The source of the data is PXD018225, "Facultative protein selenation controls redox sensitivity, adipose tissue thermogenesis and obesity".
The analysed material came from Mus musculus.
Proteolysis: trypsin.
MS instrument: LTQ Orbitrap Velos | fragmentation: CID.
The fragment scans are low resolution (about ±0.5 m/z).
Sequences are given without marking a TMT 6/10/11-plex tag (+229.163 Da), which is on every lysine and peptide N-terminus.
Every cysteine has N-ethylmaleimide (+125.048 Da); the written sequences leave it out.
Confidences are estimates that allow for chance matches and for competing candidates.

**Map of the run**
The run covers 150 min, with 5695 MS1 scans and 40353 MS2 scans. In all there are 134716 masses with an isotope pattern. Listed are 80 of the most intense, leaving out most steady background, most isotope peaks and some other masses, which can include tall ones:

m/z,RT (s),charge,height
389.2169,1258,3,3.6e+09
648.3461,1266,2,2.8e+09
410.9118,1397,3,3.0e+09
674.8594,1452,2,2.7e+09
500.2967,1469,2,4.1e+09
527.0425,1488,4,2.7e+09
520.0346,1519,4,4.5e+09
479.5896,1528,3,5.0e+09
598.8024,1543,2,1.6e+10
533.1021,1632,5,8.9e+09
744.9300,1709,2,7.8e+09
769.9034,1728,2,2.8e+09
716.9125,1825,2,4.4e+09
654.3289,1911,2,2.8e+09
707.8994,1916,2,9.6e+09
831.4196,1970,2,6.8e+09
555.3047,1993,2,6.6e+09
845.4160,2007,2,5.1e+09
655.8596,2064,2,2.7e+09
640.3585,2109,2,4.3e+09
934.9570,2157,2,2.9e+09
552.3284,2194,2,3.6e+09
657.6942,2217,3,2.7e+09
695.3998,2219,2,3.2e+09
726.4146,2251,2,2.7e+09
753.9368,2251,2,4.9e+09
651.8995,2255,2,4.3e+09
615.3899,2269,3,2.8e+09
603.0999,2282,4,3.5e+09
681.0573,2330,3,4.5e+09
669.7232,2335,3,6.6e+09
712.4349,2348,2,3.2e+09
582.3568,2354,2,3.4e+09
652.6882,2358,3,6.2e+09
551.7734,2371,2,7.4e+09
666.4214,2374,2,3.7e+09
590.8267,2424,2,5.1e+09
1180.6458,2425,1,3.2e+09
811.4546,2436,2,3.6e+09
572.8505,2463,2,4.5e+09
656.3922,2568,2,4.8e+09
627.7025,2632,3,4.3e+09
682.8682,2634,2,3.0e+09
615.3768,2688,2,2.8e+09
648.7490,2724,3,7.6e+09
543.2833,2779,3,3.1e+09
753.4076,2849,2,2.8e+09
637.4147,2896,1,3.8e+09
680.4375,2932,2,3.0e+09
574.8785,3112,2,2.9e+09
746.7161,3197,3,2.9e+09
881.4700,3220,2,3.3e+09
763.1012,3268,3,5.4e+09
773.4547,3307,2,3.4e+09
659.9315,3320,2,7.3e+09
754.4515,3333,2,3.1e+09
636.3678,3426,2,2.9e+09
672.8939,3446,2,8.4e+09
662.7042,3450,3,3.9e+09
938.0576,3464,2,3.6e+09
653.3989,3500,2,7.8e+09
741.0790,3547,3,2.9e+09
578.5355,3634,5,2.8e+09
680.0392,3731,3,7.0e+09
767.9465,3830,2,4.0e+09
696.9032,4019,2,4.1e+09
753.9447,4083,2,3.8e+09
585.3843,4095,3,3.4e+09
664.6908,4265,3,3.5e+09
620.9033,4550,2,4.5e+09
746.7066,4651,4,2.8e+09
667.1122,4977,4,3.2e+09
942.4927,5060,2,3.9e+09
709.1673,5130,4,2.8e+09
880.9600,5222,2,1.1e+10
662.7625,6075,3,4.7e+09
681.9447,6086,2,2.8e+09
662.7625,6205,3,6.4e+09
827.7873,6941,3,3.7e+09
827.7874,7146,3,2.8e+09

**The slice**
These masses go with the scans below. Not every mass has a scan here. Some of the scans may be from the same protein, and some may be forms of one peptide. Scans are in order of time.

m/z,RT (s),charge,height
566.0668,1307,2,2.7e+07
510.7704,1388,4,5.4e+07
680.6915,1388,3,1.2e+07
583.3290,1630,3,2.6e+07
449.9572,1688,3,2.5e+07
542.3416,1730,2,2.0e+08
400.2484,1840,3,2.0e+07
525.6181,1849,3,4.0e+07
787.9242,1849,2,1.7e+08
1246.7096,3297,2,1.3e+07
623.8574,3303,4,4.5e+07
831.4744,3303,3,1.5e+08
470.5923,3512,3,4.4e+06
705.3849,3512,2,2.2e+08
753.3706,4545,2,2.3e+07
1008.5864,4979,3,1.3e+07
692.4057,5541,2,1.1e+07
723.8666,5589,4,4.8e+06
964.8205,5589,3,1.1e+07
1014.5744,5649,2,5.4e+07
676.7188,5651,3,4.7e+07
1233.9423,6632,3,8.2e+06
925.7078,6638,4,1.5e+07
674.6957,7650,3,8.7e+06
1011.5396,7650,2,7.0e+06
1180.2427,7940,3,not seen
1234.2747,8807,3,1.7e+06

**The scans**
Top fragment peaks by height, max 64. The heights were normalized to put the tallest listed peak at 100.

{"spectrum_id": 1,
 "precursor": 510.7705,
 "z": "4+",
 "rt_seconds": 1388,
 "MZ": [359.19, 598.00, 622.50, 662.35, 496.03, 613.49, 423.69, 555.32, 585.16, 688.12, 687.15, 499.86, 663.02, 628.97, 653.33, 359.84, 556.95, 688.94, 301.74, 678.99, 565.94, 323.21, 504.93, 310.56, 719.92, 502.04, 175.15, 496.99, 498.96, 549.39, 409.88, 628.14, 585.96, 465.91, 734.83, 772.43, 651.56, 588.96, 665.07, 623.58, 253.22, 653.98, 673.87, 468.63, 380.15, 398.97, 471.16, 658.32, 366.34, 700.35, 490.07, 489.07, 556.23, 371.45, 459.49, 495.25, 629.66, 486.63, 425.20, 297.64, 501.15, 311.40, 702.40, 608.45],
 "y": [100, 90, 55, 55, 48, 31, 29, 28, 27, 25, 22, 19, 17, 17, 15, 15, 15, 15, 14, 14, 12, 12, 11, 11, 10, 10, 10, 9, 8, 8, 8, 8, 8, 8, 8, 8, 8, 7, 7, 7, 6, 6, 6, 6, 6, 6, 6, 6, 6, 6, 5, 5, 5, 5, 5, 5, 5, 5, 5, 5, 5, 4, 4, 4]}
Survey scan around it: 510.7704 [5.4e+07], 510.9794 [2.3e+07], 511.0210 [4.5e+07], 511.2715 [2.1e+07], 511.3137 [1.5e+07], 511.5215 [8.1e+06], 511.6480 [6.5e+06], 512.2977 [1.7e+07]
Proposed sequence: TRDDEPTCGRPLGIR, 99%
Assigned peaks:
- y1, 175.15
- b3++, 301.74
- b4++, 359.19
- b5++, 423.69
- b10+++, 496.03
- y8++, 498.96
- y9++, 549.39
- y5, 555.32
- y5 13C, 556.23
- b13+++ or b3-NH3, 585.16
- y10++, 598.00
- y11++, 662.35
- b4-NH3, 700.35
- y12++, 719.92

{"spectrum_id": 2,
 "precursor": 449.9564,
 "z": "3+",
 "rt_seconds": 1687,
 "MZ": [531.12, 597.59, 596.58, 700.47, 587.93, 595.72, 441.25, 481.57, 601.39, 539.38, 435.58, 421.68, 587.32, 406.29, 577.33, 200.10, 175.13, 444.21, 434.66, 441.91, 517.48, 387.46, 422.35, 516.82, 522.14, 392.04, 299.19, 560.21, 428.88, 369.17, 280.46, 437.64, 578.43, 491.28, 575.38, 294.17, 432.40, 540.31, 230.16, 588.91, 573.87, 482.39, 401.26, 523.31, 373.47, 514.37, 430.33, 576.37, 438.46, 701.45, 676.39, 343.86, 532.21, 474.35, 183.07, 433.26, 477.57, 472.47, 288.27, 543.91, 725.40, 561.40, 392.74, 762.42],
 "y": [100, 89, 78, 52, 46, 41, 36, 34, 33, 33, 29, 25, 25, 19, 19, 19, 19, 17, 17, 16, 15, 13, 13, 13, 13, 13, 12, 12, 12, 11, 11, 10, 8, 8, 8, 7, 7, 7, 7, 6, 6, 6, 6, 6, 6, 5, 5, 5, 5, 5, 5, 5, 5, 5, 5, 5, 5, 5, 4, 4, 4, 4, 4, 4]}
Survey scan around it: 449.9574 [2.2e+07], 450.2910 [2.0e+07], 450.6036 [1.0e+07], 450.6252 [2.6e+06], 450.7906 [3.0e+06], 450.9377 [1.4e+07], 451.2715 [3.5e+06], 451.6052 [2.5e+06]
Proposed sequence: KWTSVIR, 70%
Assigned peaks:
- y1, 175.13
- y3 or b2++, 387.46
- precursor-H2O+++, 444.21
- y4, 474.35
- b4++, 481.57
- b5-H2O++, 522.14
- b5++, 531.12
- y5, 575.38
- b1 or b6++, 587.32

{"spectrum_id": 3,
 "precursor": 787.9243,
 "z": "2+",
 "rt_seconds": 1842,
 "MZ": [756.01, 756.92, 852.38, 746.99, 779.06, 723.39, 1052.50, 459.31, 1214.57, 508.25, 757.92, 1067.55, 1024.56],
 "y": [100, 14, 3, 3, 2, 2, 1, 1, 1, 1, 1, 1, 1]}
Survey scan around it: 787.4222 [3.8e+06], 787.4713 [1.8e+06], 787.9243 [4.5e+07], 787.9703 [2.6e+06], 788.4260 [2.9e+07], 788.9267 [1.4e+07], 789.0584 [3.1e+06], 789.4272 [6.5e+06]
Proposed sequence: MFSQETVM[+15.9949]K, 90%
Assigned peaks:
- b2, 508.25
- precursor-H2O++, 779.06
- b7, 1052.50
- y7, 1067.55
- y8, 1214.57

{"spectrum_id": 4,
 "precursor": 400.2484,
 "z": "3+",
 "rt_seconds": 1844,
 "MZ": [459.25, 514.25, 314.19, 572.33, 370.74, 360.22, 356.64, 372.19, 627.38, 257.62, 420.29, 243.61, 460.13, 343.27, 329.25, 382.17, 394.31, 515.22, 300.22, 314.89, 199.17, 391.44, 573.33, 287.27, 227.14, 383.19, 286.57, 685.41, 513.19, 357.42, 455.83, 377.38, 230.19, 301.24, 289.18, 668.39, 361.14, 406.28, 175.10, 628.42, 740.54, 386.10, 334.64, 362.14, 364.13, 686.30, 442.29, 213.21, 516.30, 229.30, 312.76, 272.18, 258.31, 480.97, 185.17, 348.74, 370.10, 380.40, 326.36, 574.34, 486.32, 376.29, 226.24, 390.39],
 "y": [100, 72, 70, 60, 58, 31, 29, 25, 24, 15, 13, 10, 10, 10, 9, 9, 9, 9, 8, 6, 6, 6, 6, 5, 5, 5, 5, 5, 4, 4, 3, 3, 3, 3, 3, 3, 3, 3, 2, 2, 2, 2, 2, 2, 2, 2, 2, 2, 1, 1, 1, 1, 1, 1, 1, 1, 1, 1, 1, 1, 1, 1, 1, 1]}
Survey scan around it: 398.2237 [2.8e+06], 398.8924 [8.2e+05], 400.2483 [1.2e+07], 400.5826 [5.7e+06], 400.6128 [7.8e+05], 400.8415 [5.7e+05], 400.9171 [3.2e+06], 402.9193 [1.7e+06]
Proposed sequence: FHLLVANR, 99%
Assigned peaks:
- y1, 175.10
- y4++, 230.19
- b2++, 257.62
- y5++, 286.57
- y2, 289.18
- b3++, 314.19
- y6++, 343.27
- y3, 360.22
- y3 13C, 361.14
- b4++, 370.74
- precursor-H2O+++, 394.31
- b5++, 420.29
- b6++, 455.83
- y4, 459.25
- y4 13C, 460.13
- b2, 514.25
- b2 13C, 515.22
- y5, 572.33
- y5 13C, 573.33
- b3, 627.38
- b3 13C, 628.42
- y6-NH3, 668.39
- y6, 685.41
- y6 13C, 686.30
- b4, 740.54

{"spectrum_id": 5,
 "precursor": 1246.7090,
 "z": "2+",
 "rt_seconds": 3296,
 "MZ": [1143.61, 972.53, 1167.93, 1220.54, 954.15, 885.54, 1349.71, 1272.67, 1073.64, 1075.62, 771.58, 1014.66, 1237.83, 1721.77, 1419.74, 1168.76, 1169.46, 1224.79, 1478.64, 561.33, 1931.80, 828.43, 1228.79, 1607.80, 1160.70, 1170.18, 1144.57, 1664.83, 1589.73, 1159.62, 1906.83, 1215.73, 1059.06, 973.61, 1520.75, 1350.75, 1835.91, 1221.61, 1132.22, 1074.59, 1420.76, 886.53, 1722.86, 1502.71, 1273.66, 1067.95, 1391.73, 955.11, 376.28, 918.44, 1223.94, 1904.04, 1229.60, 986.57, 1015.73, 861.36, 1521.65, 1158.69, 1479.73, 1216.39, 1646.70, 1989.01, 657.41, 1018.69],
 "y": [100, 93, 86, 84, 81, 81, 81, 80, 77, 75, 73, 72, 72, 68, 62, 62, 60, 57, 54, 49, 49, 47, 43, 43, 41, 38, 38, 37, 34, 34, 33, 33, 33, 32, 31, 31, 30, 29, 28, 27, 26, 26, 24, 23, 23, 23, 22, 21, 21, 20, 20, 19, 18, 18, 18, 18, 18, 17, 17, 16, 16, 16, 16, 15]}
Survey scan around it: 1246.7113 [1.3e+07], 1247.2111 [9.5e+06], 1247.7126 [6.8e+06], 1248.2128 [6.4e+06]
Proposed sequence: LNEAKEEFTSGGPLGQK, 99%
Assigned peaks:
- y1, 376.28
- y3, 561.33
- b4 or y4-NH3, 657.41
- y5, 771.58
- y6, 828.43
- b12++, 861.36
- y7, 885.54
- y7 13C, 886.53
- y13++, 918.44
- y14++, 954.15
- y8, 972.53
- y8 13C, 973.61
- a5, 986.57
- b5, 1014.66
- b5 13C, 1015.73
- y15++, 1018.69
- b16++, 1059.06
- y9, 1073.64
- y9 13C, 1074.59
- y16++, 1075.62
- b6, 1143.61
- b6 13C, 1144.57
- y10, 1220.54
- y10 13C, 1221.61
- precursor-H2O++, 1237.83
- b7, 1272.67
- b7 13C, 1273.66
- y11, 1349.71
- y11 13C, 1350.75
- a8, 1391.73
- b8, 1419.74
- b8 13C, 1420.76
- y12, 1478.64
- y12 13C, 1479.73
- b9-H2O, 1502.71
- b9, 1520.75
- b9 13C, 1521.65
- b10, 1607.80
- b11-H2O, 1646.70
- b11, 1664.83
- b12, 1721.77
- b12 13C, 1722.86
- y13, 1835.91
- a14, 1904.04
- y14, 1906.83
- b15, 1989.01

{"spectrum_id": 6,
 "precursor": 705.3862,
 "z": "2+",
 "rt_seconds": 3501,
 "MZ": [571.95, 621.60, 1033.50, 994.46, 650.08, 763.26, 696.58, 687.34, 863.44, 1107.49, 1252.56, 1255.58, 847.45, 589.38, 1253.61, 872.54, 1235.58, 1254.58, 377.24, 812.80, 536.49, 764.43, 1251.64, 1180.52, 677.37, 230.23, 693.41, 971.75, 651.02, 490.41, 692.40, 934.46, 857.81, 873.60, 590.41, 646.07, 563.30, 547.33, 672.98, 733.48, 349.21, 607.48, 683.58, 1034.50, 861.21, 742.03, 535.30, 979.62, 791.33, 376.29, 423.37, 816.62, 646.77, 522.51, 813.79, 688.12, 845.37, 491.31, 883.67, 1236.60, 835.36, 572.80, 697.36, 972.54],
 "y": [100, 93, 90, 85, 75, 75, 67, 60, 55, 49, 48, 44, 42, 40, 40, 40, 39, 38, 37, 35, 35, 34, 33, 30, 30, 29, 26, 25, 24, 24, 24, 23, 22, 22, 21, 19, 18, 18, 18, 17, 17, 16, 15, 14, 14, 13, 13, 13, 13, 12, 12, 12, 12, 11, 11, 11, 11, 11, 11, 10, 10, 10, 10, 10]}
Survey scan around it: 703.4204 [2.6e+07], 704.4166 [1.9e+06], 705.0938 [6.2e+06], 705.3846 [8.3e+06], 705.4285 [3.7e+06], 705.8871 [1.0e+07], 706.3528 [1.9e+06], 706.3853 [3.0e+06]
Proposed sequence: FWNSVMIQR, 99%
Assigned peaks:
- a1, 349.21
- b1, 377.24
- a2, 535.30
- y4, 547.33
- b2, 563.30
- b3, 677.37
- precursor-H2O++, 696.58
- y6, 733.48
- b5-H2O, 845.37
- y7, 847.45
- b5, 863.44
- b6, 994.46
- y8, 1033.50
- y8 13C, 1034.50
- b7, 1107.49
- b8, 1235.58
- b8 13C, 1236.60

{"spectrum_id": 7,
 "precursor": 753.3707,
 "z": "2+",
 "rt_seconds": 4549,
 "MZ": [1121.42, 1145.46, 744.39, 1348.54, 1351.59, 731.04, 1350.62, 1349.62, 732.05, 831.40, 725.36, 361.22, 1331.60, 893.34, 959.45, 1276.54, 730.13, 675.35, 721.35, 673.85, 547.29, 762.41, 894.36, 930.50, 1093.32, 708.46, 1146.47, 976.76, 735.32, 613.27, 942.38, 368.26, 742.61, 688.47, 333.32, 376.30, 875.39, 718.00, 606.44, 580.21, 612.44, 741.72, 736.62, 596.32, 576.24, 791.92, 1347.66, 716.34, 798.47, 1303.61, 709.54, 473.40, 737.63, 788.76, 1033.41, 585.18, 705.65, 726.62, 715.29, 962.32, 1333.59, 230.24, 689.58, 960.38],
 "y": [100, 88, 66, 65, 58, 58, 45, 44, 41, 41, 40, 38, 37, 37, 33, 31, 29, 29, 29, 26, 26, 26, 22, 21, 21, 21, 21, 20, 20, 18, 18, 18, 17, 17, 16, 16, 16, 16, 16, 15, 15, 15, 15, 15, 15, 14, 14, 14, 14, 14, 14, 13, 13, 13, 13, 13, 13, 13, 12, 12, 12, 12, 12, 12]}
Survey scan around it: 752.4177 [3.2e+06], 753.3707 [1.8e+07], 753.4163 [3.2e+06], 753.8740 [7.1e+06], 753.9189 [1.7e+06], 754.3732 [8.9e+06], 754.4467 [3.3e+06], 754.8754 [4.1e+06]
Proposed sequence: MWQSMCPLR, 99%
Assigned peaks:
- a1, 333.32
- b1, 361.22
- y3-NH3, 368.26
- b2, 547.29
- y4-NH3, 596.32
- y4, 613.27
- b3, 675.35
- b4, 762.41
- y6, 831.40
- b5-H2O, 875.39
- b5, 893.34
- b5 13C, 894.36
- y7-NH3, 942.38
- y7, 959.45
- y7 13C, 960.38
- b6, 1121.42
- y8, 1145.46
- y8 13C, 1146.47
- a8, 1303.61
- b8, 1331.60

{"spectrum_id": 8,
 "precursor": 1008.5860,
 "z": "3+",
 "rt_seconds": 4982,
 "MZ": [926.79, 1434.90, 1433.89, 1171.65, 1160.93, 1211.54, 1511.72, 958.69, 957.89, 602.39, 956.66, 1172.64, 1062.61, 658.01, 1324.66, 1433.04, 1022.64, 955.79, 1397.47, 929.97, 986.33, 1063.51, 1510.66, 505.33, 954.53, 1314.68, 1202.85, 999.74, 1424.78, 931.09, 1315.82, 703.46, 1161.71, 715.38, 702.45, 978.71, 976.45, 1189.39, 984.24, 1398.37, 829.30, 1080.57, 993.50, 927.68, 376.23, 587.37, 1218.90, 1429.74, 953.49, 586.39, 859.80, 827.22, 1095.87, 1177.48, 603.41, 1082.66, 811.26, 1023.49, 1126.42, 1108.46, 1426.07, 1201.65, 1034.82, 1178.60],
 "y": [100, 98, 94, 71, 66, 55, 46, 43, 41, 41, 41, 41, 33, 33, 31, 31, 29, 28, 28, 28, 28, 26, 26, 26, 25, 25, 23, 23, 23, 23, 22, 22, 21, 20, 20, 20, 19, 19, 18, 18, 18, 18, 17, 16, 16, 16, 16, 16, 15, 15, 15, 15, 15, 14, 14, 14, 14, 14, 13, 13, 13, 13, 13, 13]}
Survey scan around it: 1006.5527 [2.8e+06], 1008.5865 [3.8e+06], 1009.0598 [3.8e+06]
Proposed sequence: KLQEVDSLWKEFETPEK isolated at M+1, 99%
Assigned peaks:
- y1, 376.23
- y2, 505.33
- b6++, 586.39
- b1, 587.37
- y3, 602.39
- y3 13C, 603.41
- y4, 703.46
- y11++, 926.79
- b10++ or b4, 957.89
- y12++, 984.24
- b11++, 1022.64
- y7, 1108.46
- b13++, 1160.93
- b6, 1171.65
- b6 13C, 1172.64
- b14++, 1211.54
- y16++, 1218.90
- b16++, 1324.66

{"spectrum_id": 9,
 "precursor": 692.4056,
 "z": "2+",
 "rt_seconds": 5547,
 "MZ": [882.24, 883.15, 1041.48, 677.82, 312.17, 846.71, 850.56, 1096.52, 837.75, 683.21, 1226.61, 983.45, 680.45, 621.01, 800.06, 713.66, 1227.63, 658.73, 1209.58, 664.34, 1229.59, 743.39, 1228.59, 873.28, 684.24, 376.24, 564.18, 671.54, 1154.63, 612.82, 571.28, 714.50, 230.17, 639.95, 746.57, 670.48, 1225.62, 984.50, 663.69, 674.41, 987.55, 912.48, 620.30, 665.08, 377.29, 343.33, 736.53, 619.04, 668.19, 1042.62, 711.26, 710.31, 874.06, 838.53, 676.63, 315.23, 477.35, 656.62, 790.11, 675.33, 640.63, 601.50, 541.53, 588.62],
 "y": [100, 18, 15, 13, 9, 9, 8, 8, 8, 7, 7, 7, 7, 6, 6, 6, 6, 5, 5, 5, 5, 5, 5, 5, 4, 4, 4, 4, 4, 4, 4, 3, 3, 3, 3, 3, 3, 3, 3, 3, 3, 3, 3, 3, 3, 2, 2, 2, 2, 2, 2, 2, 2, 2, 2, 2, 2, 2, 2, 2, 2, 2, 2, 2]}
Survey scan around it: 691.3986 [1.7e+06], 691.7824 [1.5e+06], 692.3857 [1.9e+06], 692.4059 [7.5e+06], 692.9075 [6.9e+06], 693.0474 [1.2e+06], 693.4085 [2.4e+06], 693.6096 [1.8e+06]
Proposed sequence: LGGNICALLR, 90%
Assigned peaks:
- a1, 315.23
- b1, 343.33
- b4, 571.28
- b6, 912.48
- b7, 983.45
- y9, 1041.48
- y9 13C, 1042.62
- b8, 1096.52
- b9, 1209.58

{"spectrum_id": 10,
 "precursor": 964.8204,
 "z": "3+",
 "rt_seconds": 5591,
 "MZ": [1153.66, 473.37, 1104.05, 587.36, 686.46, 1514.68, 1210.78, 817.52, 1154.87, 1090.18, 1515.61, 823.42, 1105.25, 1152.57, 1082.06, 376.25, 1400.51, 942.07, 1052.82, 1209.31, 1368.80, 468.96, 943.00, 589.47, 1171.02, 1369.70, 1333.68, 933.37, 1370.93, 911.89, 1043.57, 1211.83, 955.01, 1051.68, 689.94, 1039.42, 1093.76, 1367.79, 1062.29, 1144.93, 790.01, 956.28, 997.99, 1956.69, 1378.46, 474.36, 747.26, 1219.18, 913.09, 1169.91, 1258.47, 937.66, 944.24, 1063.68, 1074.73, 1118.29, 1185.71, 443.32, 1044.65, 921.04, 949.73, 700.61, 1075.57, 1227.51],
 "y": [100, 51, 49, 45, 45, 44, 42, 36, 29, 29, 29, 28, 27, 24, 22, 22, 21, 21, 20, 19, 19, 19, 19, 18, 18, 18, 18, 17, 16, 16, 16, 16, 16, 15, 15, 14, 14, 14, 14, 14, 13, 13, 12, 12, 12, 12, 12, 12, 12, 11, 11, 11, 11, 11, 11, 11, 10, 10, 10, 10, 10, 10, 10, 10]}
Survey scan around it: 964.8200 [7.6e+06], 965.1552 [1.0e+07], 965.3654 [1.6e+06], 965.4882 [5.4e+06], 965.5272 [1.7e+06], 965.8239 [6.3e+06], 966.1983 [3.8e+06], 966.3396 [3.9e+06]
Proposed sequence: FVLCPECENPETDLHVNPK, 99%
Assigned peaks:
- y1, 376.25
- y6++, 468.96
- y2, 473.37
- y2 13C, 474.36
- y3, 587.36
- b3, 589.47
- y4, 686.46
- y10++, 689.94
- y11++, 747.26
- b4, 817.52
- y5, 823.42
- b6, 1043.57
- b6 13C, 1044.65
- y7, 1051.68
- b15++, 1104.05
- y8 or y16++, 1152.57
- b16++, 1153.66
- y17++, 1209.31
- b17++, 1210.78
- y18++, 1258.47
- b8, 1400.51
- b9, 1514.68
- b9 13C, 1515.61
- b13, 1956.69

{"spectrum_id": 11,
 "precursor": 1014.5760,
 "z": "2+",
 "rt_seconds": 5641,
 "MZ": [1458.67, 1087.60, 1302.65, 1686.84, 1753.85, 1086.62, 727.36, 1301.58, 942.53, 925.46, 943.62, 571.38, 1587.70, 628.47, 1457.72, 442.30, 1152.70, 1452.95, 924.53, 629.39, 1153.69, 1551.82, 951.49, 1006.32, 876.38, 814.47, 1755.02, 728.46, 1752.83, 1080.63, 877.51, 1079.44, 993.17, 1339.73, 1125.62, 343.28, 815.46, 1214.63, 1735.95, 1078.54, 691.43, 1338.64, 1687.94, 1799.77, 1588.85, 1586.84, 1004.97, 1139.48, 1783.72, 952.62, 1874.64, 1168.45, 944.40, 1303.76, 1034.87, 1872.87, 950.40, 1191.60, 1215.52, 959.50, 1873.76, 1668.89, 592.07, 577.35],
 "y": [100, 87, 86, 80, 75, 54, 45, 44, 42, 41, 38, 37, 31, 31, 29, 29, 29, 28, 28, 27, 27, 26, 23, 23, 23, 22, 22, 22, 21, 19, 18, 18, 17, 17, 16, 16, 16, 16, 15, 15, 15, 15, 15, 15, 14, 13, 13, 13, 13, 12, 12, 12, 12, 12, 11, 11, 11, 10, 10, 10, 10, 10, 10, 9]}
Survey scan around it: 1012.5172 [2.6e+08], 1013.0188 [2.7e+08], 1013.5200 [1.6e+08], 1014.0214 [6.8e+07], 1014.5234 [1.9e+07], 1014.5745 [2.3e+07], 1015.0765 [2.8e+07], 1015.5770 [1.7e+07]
Proposed sequence: IVEGVSQPIWLVSDTR, 99%
Assigned peaks:
- b1, 343.28
- b2, 442.30
- b3, 571.38
- y5, 577.35
- b4, 628.47
- b5, 727.36
- b5 13C, 728.46
- b6, 814.47
- y7, 876.38
- b7-H2O, 924.53
- b7-NH3, 925.46
- b7, 942.53
- y9, 1086.62
- b9, 1152.70
- b9 13C, 1153.69
- y10, 1214.63
- y10 13C, 1215.52
- y11, 1301.58
- b10, 1338.64
- y13, 1457.72
- y14, 1586.84
- y15-NH3, 1668.89
- b14-NH3, 1735.95
- b14, 1752.83

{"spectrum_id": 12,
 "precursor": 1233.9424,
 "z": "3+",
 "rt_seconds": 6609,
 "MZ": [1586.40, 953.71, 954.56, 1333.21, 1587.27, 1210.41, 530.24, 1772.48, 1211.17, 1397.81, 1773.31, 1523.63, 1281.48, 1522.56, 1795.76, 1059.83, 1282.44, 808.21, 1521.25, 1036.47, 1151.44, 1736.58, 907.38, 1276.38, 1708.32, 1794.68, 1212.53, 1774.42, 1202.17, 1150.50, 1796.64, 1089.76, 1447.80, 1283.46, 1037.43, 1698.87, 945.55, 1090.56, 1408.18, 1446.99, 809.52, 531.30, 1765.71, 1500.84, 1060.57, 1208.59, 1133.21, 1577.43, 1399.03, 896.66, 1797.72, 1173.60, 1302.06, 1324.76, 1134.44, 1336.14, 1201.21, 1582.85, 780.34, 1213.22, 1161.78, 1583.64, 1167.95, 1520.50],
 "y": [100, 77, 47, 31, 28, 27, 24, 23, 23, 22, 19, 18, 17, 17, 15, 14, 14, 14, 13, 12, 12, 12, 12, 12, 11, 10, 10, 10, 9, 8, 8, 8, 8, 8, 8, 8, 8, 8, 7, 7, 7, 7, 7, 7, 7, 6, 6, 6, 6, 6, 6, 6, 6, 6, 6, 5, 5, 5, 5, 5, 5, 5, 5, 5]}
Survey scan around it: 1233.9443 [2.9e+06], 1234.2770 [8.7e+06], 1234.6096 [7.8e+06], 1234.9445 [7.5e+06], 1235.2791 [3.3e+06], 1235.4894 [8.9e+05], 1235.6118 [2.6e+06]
Proposed sequence: GGADMFVENMPGFPDNIRPSSSGGYWVAAATIR, 90%
Assigned peaks:
- b4, 530.24
- a6, 780.34
- b6, 808.21
- y17++, 896.66
- b7, 907.38
- y18++, 953.71
- b8, 1036.47
- b8 13C, 1037.43
- y20++, 1059.83
- b18++ or y30-H2O+++, 1089.76
- y21++, 1133.21
- b9, 1150.50
- y22++, 1161.78
- y23-H2O++, 1201.21
- y23++, 1210.41
- b10, 1281.48
- b10 13C, 1282.44
- y15, 1522.56
- y15 13C, 1523.63
- b15, 1794.68

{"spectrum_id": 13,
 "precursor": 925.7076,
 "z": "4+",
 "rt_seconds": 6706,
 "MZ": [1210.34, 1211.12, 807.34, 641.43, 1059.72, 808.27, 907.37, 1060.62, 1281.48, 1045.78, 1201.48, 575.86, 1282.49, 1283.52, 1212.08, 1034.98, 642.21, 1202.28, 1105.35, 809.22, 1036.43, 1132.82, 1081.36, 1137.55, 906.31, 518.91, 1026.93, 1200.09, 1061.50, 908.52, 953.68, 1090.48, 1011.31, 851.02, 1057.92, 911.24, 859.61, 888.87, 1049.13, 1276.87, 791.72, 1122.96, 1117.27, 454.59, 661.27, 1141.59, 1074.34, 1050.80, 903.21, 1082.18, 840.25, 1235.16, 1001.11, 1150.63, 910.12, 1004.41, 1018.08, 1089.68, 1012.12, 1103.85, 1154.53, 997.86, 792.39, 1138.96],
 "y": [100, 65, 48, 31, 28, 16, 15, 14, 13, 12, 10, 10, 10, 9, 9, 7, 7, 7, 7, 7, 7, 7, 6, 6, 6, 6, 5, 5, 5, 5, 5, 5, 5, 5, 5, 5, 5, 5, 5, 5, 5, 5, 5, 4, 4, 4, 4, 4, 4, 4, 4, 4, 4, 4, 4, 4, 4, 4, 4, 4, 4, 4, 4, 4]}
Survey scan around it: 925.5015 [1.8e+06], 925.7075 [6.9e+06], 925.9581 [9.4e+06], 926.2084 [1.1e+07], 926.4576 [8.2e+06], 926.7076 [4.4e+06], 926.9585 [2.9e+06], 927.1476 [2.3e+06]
The same neutral mass as scan 12, at another charge, but 2 min later. Shared peaks include scan 12's b7, b8, b10, y20++ and y23++.
Proposed sequence: GGADMFVENMPGFPDNIRPSSSGGYWVAAATIR, 99%
Assigned peaks:
- b9++, 575.86
- b10++, 641.43
- b5, 661.27
- y23+++, 807.34
- b7, 907.37
- b7 13C, 908.52
- b8, 1036.43
- y20++, 1059.72
- y23-NH3++ or y23-H2O++, 1201.48
- y23++, 1210.34
- b10, 1281.48
- b10 13C, 1282.49

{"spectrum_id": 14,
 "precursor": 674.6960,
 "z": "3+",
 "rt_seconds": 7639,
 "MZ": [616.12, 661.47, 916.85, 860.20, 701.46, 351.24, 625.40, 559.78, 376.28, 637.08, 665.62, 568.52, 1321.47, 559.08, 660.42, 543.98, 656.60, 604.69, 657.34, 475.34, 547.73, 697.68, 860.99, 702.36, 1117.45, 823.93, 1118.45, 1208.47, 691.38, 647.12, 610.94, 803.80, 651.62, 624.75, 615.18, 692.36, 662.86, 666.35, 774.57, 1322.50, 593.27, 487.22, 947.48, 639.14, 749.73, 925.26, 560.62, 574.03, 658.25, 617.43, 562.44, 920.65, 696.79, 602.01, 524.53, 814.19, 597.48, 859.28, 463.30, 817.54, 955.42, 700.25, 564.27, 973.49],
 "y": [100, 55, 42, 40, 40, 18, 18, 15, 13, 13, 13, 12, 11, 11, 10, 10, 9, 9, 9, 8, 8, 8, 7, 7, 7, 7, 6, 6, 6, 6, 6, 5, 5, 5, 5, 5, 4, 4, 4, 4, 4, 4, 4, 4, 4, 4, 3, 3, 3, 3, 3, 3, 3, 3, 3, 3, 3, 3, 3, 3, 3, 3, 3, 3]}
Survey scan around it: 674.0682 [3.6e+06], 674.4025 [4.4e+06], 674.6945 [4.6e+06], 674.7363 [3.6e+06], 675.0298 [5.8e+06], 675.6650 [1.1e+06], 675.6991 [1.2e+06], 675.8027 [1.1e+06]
Proposed sequence: GMGMCLFNLPEVK, 99%
Assigned peaks:
- y4++, 351.24
- y1, 376.28
- y2, 475.34
- b7++, 547.73
- b8++, 604.69
- b9++, 661.47
- y4, 701.46
- y4 13C, 702.36
- b12++, 823.93
- b6, 947.48
- b8, 1208.47

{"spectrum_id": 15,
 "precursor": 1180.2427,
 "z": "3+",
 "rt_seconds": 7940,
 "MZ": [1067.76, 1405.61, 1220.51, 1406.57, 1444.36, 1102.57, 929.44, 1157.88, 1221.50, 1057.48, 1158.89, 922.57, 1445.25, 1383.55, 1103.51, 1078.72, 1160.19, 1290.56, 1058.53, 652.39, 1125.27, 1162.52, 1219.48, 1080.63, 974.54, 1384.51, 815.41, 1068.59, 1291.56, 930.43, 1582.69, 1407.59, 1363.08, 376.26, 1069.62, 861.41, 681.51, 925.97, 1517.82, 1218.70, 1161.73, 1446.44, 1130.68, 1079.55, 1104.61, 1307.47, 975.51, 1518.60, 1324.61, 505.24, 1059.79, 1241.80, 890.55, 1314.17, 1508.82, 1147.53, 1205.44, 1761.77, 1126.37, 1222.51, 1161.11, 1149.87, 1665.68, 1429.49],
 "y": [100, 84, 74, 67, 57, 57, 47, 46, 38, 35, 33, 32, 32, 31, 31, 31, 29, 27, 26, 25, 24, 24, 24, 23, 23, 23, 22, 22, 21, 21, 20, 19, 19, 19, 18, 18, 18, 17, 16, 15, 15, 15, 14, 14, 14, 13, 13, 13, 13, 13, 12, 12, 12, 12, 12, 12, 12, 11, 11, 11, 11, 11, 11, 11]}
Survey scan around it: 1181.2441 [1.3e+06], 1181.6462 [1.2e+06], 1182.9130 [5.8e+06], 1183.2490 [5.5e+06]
Proposed sequence: IQMMQLQSTDPYLDDFYYQNYFEK, 99%
Assigned peaks:
- y1, 376.26
- y2, 505.24
- y3, 652.39
- y4, 815.41
- b5, 861.41
- y5, 929.44
- y5 13C, 930.43
- b6, 974.54
- b6 13C, 975.51
- y6, 1057.48
- y6 13C, 1058.53
- y14++, 1067.76
- b16++, 1078.72
- b7, 1102.57
- b7 13C, 1103.51
- y15++, 1125.27
- b17++, 1160.19
- y17++, 1219.48
- y7, 1220.51
- y7 13C, 1221.50
- b18++, 1241.80
- b9, 1290.56
- b9 13C, 1291.56
- b20++, 1363.08
- y8, 1383.55
- y8 13C, 1384.51
- b10, 1405.61
- b10 13C, 1406.57
- b21++, 1444.36
- b22-H2O++, 1508.82
- b22++, 1517.82
- b23++, 1582.69
- b12, 1665.68
- b13-NH3, 1761.77

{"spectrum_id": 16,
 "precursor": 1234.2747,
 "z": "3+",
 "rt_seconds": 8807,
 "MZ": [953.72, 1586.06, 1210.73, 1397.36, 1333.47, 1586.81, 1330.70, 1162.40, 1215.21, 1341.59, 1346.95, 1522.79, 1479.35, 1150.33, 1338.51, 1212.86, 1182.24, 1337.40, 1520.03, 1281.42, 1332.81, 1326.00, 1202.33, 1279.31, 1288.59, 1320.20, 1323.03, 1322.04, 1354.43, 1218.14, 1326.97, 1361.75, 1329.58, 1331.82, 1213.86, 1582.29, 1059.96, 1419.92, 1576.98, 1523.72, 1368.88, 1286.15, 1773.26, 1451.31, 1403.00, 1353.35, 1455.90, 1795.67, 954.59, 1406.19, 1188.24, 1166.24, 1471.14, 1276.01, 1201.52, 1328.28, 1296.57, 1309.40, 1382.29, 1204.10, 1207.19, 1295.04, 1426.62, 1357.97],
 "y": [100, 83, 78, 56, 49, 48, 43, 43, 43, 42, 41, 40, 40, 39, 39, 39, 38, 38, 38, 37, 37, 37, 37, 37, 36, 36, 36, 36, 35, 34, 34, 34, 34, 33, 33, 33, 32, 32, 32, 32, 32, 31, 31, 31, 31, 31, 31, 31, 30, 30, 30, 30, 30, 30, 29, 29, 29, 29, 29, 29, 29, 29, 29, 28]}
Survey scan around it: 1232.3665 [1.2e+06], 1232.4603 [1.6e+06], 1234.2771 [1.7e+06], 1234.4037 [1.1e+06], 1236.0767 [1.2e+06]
Proposed sequence: GGADMFVENMPGFPDNIRPSSSGGYWVAAATIR isolated at M+1, 30%; or GGADMFVENMPGFPDN[+0.9840]IRPSSSGGYWVAAATIR, 5%
Assigned peaks, taking the likeliest candidate:
- y18++, 953.72
- y20++, 1059.96
- b9, 1150.33
- y23-NH3++ or y23-H2O++, 1201.52
- y24++, 1276.01
- b10, 1281.42
- b24++, 1326.00
- y25++, 1332.81
- y13, 1338.51
- y26++, 1397.36
- y28++, 1520.03
- y15, 1522.79
- y15 13C, 1523.72
- y29++, 1586.06

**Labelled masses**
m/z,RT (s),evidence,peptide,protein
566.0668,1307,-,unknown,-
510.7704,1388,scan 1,TRDDEPTCGRPLGIR,Apmap
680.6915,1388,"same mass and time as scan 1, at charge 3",TRDDEPTCGRPLGIR,Apmap
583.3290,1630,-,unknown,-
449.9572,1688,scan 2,KWTSVIR (uncertain),"Pafah1b1, if the peptide is right"
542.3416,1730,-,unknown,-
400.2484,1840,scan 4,FHLLVANR,Tom1l2
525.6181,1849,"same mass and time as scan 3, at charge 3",MFSQETVM[+15.9949]K,Apmap
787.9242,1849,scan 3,MFSQETVM[+15.9949]K,Apmap
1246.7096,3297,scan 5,LNEAKEEFTSGGPLGQK,Pafah1b1
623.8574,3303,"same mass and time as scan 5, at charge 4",LNEAKEEFTSGGPLGQK,Pafah1b1
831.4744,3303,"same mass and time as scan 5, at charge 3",LNEAKEEFTSGGPLGQK,Pafah1b1
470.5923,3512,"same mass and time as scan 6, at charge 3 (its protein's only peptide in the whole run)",FWNSVMIQR,Chchd7 (rests on one peptide)
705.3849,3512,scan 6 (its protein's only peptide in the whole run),FWNSVMIQR,Chchd7 (rests on one peptide)
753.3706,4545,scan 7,MWQSMCPLR,Snrnp200
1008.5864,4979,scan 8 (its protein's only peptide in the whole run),KLQEVDSLWKEFETPEK isolated at M+1,Nop58 (rests on one peptide)
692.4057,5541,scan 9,LGGNICALLR,Pmvk
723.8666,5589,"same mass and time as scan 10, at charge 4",FVLCPECENPETDLHVNPK,Eif5
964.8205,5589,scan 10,FVLCPECENPETDLHVNPK,Eif5
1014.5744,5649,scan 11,IVEGVSQPIWLVSDTR,Pmvk
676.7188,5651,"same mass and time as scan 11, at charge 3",IVEGVSQPIWLVSDTR,Pmvk
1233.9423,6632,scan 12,GGADMFVENMPGFPDNIRPSSSGGYWVAAATIR,Apmap
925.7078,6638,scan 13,GGADMFVENMPGFPDNIRPSSSGGYWVAAATIR,Apmap
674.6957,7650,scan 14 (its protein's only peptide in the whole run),GMGMCLFNLPEVK,Adam12 (rests on one peptide)
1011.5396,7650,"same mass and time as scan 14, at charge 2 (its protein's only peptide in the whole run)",GMGMCLFNLPEVK,Adam12 (rests on one peptide)
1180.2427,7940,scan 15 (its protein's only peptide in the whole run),IQMMQLQSTDPYLDDFYYQNYFEK,Patl1 (rests on one peptide)
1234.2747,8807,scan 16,GGADMFVENMPGFPDNIRPSSSGGYWVAAATIR isolated at M+1 (only a guess),"Apmap, if the peptide is right"

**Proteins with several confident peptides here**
- Scans 1, 3, 12 and 13: 3 peptides of Adipocyte plasma membrane-associated protein (Apmap, Q9D7N9). These scans cover residues 141-155, 291-323 and 347-355 of its 415 residues. Scan 16 may belong here too.
- Scans 9 and 11: 2 peptides of Phosphomevalonate kinase (Pmvk, Q9D1G2). These scans cover residues 33-42 and 95-110 of its 192 residues.